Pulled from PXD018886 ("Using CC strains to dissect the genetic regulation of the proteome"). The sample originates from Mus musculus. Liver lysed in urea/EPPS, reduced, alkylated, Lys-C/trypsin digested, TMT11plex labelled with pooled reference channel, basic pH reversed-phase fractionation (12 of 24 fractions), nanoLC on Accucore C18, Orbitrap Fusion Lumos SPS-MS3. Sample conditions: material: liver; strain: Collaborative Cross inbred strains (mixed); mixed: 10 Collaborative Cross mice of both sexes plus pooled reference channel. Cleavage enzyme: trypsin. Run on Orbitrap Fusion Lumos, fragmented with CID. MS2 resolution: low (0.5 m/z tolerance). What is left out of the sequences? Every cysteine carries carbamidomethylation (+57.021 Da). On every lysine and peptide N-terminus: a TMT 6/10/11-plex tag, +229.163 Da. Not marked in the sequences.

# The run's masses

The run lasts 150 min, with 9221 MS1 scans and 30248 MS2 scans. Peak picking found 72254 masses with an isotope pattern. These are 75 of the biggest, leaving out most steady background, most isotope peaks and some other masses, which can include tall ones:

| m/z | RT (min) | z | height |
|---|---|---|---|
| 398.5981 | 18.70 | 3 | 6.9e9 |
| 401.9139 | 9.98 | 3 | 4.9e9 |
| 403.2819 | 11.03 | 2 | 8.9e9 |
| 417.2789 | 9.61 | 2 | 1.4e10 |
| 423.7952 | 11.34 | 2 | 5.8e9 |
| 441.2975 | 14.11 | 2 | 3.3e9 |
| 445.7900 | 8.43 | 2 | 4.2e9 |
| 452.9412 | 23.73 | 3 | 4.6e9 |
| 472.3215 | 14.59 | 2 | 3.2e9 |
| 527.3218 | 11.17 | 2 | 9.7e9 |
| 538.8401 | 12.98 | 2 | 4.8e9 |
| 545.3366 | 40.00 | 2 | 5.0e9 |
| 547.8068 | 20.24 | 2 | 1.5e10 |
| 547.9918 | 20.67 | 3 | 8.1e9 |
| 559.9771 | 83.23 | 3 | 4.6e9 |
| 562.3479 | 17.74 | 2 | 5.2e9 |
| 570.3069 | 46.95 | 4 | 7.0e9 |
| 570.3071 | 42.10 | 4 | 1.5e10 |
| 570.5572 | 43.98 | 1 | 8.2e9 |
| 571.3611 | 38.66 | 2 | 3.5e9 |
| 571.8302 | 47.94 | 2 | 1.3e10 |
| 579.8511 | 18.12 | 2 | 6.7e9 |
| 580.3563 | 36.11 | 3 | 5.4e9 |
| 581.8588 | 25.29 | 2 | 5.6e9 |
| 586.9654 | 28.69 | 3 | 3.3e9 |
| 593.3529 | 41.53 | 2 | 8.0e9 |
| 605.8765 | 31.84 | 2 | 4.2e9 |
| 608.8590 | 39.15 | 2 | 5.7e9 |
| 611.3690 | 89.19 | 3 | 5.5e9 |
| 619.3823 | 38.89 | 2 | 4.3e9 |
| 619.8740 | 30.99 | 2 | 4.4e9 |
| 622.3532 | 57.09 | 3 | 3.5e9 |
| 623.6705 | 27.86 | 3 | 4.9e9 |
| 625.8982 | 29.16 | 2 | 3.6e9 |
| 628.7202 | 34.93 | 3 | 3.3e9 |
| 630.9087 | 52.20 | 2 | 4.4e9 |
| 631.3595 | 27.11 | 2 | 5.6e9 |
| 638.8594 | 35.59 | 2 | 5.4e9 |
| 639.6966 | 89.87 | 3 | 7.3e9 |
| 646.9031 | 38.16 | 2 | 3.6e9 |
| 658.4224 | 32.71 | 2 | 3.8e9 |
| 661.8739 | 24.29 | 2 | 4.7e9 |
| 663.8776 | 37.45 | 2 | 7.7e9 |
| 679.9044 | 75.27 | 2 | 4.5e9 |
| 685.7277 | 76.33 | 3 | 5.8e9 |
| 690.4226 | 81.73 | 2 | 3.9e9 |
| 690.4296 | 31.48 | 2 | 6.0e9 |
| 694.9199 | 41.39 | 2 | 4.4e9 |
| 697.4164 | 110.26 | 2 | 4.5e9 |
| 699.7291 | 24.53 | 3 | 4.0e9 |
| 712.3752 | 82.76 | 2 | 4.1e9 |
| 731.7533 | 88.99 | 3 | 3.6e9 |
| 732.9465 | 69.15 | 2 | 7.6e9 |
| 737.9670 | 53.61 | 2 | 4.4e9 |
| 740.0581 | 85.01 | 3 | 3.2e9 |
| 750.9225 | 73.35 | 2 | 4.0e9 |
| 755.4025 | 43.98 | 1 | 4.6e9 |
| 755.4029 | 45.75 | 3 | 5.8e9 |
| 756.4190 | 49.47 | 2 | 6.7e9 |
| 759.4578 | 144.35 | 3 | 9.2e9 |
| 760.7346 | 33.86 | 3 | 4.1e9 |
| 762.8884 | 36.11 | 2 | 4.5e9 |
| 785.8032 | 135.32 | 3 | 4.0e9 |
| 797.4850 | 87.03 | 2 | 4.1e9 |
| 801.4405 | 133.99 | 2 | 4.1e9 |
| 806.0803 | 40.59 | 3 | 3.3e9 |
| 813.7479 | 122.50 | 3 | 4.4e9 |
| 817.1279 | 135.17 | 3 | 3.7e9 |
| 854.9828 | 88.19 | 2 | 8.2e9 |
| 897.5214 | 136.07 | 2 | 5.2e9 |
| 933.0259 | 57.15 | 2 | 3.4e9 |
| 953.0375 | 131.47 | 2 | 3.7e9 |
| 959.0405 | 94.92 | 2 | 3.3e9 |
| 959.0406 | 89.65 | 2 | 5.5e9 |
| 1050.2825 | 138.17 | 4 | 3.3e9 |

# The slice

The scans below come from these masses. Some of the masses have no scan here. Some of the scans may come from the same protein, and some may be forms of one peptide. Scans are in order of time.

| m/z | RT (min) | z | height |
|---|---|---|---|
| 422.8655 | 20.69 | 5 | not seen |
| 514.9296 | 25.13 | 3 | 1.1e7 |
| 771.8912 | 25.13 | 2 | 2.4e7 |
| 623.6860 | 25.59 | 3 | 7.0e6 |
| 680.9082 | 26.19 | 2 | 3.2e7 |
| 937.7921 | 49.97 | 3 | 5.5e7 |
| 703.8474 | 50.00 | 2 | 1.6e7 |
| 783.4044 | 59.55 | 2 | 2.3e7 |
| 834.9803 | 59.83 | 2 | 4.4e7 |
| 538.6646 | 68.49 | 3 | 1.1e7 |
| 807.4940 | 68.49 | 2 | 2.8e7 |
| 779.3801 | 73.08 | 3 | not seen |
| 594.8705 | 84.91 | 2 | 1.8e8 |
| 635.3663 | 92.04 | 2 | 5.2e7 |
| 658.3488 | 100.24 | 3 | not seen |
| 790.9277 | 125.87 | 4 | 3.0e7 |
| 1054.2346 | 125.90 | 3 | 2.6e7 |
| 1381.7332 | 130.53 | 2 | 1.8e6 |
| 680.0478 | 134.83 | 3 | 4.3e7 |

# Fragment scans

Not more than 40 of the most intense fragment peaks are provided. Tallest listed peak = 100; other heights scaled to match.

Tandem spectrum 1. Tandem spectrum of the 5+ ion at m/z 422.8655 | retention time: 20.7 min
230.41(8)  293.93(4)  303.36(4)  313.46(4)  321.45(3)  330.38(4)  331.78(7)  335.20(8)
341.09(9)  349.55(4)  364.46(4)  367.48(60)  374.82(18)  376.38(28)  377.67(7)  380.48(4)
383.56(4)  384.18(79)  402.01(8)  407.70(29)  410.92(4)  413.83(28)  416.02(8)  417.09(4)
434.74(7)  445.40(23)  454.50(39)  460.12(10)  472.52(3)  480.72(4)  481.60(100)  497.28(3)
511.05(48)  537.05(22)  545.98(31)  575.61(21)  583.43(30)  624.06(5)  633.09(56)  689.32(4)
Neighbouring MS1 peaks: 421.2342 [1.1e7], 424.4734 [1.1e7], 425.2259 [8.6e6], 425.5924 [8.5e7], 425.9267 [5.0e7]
Candidate: SHRPVTLEDLKK
P(correct): 85%
Could also be: another sequence or form - 15%
Protein: Cytochrome P450 4V2 (Cyp4v2, Q9DBW0)
Ions assigned:
b(7)+++	341.09
y(2)++	367.48
y(1)	376.38
b(8)+++	384.18
y(6)+++	402.01
b(6)-H2O++	445.40
b(6)++	454.50
b(10)+++	460.12
y(4)++	481.60
b(7)++	511.05
y(5)++	545.98
b(8)++	575.61
b(9)++	633.09

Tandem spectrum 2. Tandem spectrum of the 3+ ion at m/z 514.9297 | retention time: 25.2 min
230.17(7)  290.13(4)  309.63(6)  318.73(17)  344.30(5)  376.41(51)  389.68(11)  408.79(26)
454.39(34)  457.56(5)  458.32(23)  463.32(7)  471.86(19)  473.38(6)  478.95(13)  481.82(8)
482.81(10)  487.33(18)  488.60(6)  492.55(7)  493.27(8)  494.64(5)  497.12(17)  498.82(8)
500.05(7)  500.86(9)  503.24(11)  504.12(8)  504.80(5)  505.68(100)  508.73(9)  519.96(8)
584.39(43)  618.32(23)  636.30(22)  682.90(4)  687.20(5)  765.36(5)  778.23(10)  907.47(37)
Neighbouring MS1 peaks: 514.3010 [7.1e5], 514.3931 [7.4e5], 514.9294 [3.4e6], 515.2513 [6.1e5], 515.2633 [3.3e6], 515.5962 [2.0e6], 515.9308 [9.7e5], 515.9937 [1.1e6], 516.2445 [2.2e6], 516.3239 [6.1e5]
Candidate: SVAMCEMEK
P(correct): 99%
Could also be: none close
Protein: Rho-associated protein kinase 1 (Rock1, P70335)
Ions assigned:
y(3)++	318.73
y(1)	376.41
b(5)++	389.68
b(6)++	454.39
y(5)++	463.32
b(3)	487.33
y(2)	505.68
b(7)++ or y(6)-H2O++	519.96
b(8)++	584.39
b(4)	618.32
y(3)	636.30
y(4)	765.36
b(5)	778.23
b(6)	907.47

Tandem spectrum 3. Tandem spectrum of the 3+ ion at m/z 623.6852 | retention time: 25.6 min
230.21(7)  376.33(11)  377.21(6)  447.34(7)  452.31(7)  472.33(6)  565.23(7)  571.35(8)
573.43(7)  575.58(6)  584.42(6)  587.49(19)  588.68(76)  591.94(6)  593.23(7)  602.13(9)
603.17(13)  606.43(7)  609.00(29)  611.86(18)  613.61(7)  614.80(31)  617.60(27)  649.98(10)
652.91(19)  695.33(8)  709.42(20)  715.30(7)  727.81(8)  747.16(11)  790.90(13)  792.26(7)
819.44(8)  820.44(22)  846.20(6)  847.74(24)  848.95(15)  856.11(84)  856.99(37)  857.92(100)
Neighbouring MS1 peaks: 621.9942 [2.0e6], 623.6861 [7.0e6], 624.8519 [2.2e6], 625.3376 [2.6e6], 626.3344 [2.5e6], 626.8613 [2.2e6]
Candidate: GGAGVGSMTKIYGGR
P(correct): 99%
Could also be: none close
Protein: Small ribosomal subunit protein eS19 (Rps19, Q9CZX8)
Ions assigned:
y(4)	452.31
b(4)	472.33
y(5)	565.23
b(5)	571.35
y(10)++	649.98
b(10)++	652.91
b(11)++	709.42
b(7)	715.30
y(12)++	727.81
b(12)++	790.90
y(14)++	792.26
b(13)++	819.44

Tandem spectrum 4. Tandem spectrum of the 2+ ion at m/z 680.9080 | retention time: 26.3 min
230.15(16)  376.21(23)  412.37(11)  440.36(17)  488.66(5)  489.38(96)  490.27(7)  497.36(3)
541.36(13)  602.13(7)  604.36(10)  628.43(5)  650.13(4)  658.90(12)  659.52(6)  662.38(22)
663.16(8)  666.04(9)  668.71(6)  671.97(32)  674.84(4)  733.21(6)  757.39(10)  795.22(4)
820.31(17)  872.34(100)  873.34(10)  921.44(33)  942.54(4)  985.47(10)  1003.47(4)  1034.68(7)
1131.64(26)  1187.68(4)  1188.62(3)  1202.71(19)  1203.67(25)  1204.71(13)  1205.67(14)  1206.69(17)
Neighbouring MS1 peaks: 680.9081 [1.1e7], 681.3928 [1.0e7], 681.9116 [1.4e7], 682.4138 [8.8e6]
Candidate: PITSEDIK
P(correct): 90%
Could also be: none close
Ions assigned:
y(1)	376.21
a(2)	412.37
b(2)	440.36
y(2)	489.38
y(2) isotope	490.27
b(3)	541.36
y(3)	604.36
b(4)	628.43
prec-H2O++	671.97
b(5)	757.39
y(5)	820.31
b(6)	872.34
b(6) isotope	873.34
y(6)	921.44
b(7)	985.47
y(7)	1034.68

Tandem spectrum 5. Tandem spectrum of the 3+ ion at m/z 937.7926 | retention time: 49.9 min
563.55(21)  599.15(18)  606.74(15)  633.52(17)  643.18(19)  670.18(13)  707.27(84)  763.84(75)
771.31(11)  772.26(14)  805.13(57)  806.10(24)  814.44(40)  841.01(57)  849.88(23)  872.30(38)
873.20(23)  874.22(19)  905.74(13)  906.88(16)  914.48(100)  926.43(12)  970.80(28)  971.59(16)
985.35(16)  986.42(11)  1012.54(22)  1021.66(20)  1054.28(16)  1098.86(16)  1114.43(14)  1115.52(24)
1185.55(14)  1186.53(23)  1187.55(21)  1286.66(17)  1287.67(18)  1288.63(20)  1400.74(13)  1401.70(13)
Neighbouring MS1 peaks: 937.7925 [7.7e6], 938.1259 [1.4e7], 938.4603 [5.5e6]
Candidate: SIVQGCHNSAELTAEITTACTYR
P(correct): 99%
Could also be: none close
Protein: Beta-1-syntrophin (Sntb1, Q99L88)
Ions assigned:
b(8)++	563.55
y(4)	599.15
b(9)++	606.74
y(5)	670.18
b(11)++	707.27
b(12)++	763.84
y(6)	771.31
b(14)++	849.88
y(7)	872.30
y(7) isotope	873.20
b(16)++	970.80
y(8)	985.35
y(8) isotope	986.42
y(9)	1114.43
y(10)	1185.55
y(11)	1286.66

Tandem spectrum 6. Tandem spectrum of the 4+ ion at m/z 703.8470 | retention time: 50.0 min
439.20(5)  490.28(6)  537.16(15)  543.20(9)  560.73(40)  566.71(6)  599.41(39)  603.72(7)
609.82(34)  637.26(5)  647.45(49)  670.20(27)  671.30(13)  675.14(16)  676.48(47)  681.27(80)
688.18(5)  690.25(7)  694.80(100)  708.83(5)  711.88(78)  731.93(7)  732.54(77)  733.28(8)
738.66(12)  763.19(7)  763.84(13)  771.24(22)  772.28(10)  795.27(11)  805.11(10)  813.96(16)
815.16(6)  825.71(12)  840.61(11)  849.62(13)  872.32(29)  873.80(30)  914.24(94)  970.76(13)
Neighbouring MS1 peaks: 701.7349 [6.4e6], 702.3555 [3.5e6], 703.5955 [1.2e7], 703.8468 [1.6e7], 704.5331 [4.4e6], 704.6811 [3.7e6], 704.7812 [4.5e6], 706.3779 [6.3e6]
Candidate: SIVQGCHNSAELTAEITTACTYR with an M+1 precursor
P(correct): 90%
Could also be: none close
Protein: Beta-1-syntrophin (Sntb1, Q99L88)
Ions assigned:
y(3)	439.20
y(4)	599.41
y(5)	670.20
y(5) isotope	671.30
b(12)++	763.84
y(6)	771.24
y(6) isotope	772.28
b(13)-H2O++	805.11
b(13)++	813.96
b(14)-H2O++	840.61
b(14)++	849.62
y(7)	872.32
b(15)++	914.24
b(16)++	970.76

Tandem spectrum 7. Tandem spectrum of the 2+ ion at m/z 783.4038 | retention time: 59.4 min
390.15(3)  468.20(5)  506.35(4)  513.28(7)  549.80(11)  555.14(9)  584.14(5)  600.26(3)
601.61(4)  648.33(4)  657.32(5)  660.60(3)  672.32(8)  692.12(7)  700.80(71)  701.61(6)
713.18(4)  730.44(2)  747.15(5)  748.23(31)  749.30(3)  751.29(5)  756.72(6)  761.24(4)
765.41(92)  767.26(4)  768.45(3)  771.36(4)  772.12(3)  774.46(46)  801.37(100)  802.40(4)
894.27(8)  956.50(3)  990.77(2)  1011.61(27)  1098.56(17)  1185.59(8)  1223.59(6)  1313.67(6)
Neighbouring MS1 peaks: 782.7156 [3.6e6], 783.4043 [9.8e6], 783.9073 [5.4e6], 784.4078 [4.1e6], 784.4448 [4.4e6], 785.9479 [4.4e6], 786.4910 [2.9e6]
Candidate: LGGGSAEPLSSQSF
P(correct): 99%
Could also be: none close
Protein: Beta-1-syntrophin (Sntb1, Q99L88)
Ions assigned:
y(4)	468.20
y(5)	555.14
b(6)	672.32
y(7)	765.41
prec-H2O++	774.46
b(7)	801.37
b(7) isotope	802.40
y(8)	894.27
b(9)	1011.61
b(10)	1098.56
b(11)	1185.59
y(13)	1223.59
b(12)	1313.67

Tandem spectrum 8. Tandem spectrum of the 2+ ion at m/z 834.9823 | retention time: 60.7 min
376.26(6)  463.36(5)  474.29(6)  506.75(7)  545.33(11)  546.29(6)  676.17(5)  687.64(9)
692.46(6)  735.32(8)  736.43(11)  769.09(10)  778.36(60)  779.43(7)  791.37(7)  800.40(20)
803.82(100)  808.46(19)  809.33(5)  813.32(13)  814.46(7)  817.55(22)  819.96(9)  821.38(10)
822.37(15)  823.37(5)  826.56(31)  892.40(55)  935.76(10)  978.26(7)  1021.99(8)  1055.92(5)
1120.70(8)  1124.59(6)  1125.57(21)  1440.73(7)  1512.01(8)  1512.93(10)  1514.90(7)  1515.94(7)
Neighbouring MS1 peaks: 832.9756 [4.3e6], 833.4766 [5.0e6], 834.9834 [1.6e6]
Candidate: TTIFEINASSK
P(correct): 99%
Could also be: none close
Protein: ATP-dependent RNA helicase DDX54 (Ddx54, Q8K4L0)
Ions assigned:
y(1)	376.26
y(2)	463.36
b(3)	545.33
b(4)	692.46
y(5)	735.32
b(5)	821.38
y(8)	1124.59

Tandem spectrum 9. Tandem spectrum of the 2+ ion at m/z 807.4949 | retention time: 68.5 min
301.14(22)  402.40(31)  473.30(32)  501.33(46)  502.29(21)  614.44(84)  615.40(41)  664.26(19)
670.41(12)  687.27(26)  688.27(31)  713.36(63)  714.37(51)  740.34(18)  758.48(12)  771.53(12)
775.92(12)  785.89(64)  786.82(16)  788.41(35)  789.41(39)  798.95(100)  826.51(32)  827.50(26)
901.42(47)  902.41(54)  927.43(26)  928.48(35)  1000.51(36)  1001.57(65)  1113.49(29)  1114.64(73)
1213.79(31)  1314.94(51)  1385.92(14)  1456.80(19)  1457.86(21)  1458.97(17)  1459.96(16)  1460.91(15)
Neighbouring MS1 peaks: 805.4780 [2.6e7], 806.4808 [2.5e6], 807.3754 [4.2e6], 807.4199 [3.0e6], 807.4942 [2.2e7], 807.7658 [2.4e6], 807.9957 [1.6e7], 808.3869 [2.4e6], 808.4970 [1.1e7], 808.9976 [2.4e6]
Candidate: ATVLVITPSNTLR
P(correct): 99%
Could also be: none close
Protein: Sialoadhesin (Siglec1, Q62230)
Ions assigned:
b(1)	301.14
a(3)	473.30
b(3)	501.33
b(4)	614.44
b(4) isotope	615.40
y(6)	687.27
b(5)	713.36
y(7)	788.41
b(6)	826.51
y(8)	901.42
b(7)	927.43
y(9)	1000.51
y(10)	1113.49

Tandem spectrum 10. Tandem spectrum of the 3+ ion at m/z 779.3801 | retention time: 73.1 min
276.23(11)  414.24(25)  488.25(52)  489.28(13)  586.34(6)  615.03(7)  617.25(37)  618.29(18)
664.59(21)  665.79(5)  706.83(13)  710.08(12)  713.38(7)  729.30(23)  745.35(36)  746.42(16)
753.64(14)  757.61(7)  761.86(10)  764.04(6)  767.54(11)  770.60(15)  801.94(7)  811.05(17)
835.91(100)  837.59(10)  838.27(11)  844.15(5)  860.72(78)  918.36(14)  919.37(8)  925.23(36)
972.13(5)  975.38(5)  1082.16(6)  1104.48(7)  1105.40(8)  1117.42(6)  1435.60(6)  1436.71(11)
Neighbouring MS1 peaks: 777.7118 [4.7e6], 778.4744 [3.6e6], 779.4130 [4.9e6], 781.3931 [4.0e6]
Candidate: ALPSFPTSECVSDVEPDTR
P(correct): 90%
Could also be: none close
Protein: ATP-dependent RNA helicase DDX54 (Ddx54, Q8K4L0)
Ions assigned:
y(2)	276.23
b(2)	414.24
y(4)	488.25
y(4) isotope	489.28
y(5)	617.25
y(5) isotope	618.29
b(11)++	710.08
b(5)	745.35
b(5) isotope	746.42
b(12)++	753.64
b(13)-H2O++	801.94
b(13)++	811.05
b(14)++	860.72
y(8)	918.36
y(8) isotope	919.37
b(15)++	925.23

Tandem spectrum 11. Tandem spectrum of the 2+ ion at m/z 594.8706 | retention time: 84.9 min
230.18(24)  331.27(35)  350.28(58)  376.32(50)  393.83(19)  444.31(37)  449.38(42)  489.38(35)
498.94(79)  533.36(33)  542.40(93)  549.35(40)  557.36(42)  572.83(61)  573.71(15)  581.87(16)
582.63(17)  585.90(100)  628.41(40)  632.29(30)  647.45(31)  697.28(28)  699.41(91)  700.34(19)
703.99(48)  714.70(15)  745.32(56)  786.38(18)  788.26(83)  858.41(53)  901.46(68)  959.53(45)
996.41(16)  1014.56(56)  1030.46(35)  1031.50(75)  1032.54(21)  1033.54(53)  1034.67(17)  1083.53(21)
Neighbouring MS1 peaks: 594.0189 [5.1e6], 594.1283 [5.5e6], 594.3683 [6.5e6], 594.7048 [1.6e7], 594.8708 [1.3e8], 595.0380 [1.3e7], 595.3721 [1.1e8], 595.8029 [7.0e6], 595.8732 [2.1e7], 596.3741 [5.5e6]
Candidate: TILACILR
P(correct): 99%
Could also be: none close
Protein: Cytochrome P450 4V2 (Cyp4v2, Q9DBW0)
Ions assigned:
b(1)	331.27
b(2)	444.31
b(3)	557.36
prec-H2O++	585.90
b(4)	628.41
y(5)	632.29
y(6)	745.32
b(5)	788.26
y(7)	858.41
b(6)	901.46
b(7)-H2O	996.41
b(7)	1014.56

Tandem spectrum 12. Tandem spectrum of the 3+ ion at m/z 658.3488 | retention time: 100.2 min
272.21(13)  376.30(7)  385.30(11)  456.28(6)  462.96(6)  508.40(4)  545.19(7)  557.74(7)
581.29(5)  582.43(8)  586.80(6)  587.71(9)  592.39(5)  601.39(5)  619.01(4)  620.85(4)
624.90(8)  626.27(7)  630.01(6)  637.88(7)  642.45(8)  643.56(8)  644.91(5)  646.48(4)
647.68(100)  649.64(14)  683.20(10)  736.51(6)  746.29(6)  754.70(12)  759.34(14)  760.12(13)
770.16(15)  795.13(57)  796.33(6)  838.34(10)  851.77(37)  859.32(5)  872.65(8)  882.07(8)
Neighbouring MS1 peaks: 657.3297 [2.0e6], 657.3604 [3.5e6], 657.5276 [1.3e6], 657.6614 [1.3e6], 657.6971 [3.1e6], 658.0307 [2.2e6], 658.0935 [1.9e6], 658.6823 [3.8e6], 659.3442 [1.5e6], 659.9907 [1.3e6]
Candidate: LLAQECAVCGWALPR
P(correct): 90%
Could also be: none close
Protein: E3 ubiquitin-protein ligase RNF31 (Rnf31, Q924T7)
Ions assigned:
y(2)	272.21
y(3)	385.30
b(7)++	508.40
b(8)++	557.74
b(9)++	637.88
y(5)	642.45
y(13)++ or b(11)++	759.34
b(12)++	795.13
b(13)++	851.77
y(7)	859.32

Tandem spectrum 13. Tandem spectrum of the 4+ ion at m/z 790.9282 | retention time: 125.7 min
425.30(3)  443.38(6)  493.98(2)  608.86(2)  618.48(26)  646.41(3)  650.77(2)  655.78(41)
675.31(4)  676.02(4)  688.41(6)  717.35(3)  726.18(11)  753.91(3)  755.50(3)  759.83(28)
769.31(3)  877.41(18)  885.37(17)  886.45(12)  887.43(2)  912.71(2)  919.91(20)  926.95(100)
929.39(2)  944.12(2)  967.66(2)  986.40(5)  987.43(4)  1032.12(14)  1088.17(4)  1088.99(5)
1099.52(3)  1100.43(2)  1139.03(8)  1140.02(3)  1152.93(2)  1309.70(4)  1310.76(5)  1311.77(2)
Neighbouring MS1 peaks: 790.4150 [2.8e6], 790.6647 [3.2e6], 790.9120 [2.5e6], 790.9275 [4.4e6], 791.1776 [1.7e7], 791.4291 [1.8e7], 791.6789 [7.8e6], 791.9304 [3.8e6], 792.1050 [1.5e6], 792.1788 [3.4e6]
Candidate: GTVIDVDHGIICENVPIITPAGEVVASR
P(correct): 90%
Could also be: none close
Protein: ATP-binding cassette sub-family D member 2 (Abcd2, Q61285)
Ions assigned:
y(9)++	443.38
y(13)++	655.78
b(11)++	675.31
y(7)	717.35
b(12)++	755.50
b(14)++	877.41
y(9)	885.37
b(15)++	926.95
b(7)	929.39
y(10)	986.40
b(18)++	1088.17
y(11)	1099.52
y(11) isotope	1100.43
y(13)	1309.70

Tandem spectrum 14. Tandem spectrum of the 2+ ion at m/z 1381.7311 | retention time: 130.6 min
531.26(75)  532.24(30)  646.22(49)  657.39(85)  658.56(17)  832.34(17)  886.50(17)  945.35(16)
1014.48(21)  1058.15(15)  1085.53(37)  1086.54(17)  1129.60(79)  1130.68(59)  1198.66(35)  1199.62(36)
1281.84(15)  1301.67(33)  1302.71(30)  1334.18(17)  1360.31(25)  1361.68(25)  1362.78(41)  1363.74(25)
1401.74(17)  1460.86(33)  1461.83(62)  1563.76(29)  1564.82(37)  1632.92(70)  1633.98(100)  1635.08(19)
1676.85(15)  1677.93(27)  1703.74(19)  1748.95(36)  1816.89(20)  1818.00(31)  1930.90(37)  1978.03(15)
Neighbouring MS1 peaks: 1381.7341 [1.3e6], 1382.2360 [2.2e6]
Candidate: GLAADQTQALYVGDAILSVN(deam)GADLR with an M+1 precursor
P(correct): 90%
Could also be: none close
Protein: Beta-1-syntrophin (Sntb1, Q99L88)
Ions assigned:
y(5)	531.26
y(5) isotope	532.24
y(6)	646.22
b(5)	657.39
b(5) isotope	658.56
y(8)	832.34
b(7)	886.50
y(9)	945.35
b(8)	1014.48
b(9)	1085.53
b(9) isotope	1086.54
y(11)	1129.60
y(11) isotope	1130.68
b(10)	1198.66
y(13)	1301.67
y(13) isotope	1302.71
b(11)	1361.68
b(12)	1460.86
y(15)	1563.76
b(14)	1632.92
y(16)	1676.85
b(15)	1703.74
b(16)	1816.89

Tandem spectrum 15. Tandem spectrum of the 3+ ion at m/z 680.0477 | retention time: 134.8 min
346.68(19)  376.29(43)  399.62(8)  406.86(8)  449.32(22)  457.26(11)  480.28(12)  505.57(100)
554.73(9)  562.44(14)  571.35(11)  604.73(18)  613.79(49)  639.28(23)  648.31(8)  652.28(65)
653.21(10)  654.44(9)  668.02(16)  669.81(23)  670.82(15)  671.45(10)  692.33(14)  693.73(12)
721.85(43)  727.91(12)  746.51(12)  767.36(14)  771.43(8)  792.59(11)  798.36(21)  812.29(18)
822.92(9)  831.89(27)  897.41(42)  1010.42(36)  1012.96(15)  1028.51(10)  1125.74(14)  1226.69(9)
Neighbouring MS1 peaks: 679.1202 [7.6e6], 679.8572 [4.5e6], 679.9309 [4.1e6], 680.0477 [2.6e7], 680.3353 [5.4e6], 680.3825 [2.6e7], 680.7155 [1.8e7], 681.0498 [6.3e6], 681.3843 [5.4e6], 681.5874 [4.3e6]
Candidate: LLINDVLDTCFEK
P(correct): 99%
Could also be: none close
Protein: Interferon-induced helicase C domain-containing protein 1 (Ifih1, Q8R5F7)
Ions assigned:
y(1)	376.29
b(5)++	399.62
y(4)++	406.86
b(6)++	449.32
y(5)++	457.26
b(7)++	505.57
y(7)++	571.35
b(9)-H2O++	604.73
b(9)++	613.79
y(3)	652.28
y(3) isotope	653.21
b(10)++	693.73
b(11)++	767.36
b(5)	798.36
y(4)	812.29
b(12)-H2O++	822.92
b(12)++	831.89
b(6)	897.41
b(7)	1010.42
y(6)	1028.51
b(8)	1125.74
b(9)	1226.69

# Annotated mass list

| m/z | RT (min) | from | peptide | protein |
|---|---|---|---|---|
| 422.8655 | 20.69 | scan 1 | SHRPVTLEDLKK | Cyp4v2 |
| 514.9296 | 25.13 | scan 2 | SVAMCEMEK | Rock1 |
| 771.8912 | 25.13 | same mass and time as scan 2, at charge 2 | SVAMCEMEK | Rock1 |
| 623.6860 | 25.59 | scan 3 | GGAGVGSMTKIYGGR | Rps19 |
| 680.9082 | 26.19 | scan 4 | PITSEDIK | - |
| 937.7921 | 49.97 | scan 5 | SIVQGCHNSAELTAEITTACTYR | Sntb1 |
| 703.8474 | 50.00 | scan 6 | SIVQGCHNSAELTAEITTACTYR with an M+1 precursor | Sntb1 |
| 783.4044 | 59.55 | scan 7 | LGGGSAEPLSSQSF | Sntb1 |
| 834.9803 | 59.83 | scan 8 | TTIFEINASSK | Ddx54 |
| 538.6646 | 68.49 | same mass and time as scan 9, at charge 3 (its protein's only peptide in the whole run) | ATVLVITPSNTLR | Siglec1 (rests on one peptide) |
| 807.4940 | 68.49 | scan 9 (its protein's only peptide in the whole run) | ATVLVITPSNTLR | Siglec1 (rests on one peptide) |
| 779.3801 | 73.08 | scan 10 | ALPSFPTSECVSDVEPDTR | Ddx54 |
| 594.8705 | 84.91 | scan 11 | TILACILR | Cyp4v2 |
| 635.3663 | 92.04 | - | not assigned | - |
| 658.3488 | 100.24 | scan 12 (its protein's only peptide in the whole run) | LLAQECAVCGWALPR | Rnf31 (rests on one peptide) |
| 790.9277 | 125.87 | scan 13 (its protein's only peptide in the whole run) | GTVIDVDHGIICENVPIITPAGEVVASR | Abcd2 (rests on one peptide) |
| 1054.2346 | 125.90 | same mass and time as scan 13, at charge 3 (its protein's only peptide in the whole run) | GTVIDVDHGIICENVPIITPAGEVVASR | Abcd2 (rests on one peptide) |
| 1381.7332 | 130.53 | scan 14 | GLAADQTQALYVGDAILSVN(deam)GADLR with an M+1 precursor | Sntb1 |
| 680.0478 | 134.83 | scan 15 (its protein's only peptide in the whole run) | LLINDVLDTCFEK | Ifih1 (rests on one peptide) |

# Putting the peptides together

- Scans 1 and 11: 2 peptides of Cytochrome P450 4V2 (Cyp4v2, Q9DBW0). These scans cover residues 366-377 and 479-486 of its 525 residues.
- Scans 5, 6, 7 and 14: 3 peptides of Beta-1-syntrophin (Sntb1, Q99L88). These scans cover residues 144-168, 221-234 and 426-448 of its 537 residues.
- Scans 8 and 10: 2 peptides of ATP-dependent RNA helicase DDX54 (Ddx54, Q8K4L0). These scans cover residues 63-81 and 574-584 of its 874 residues.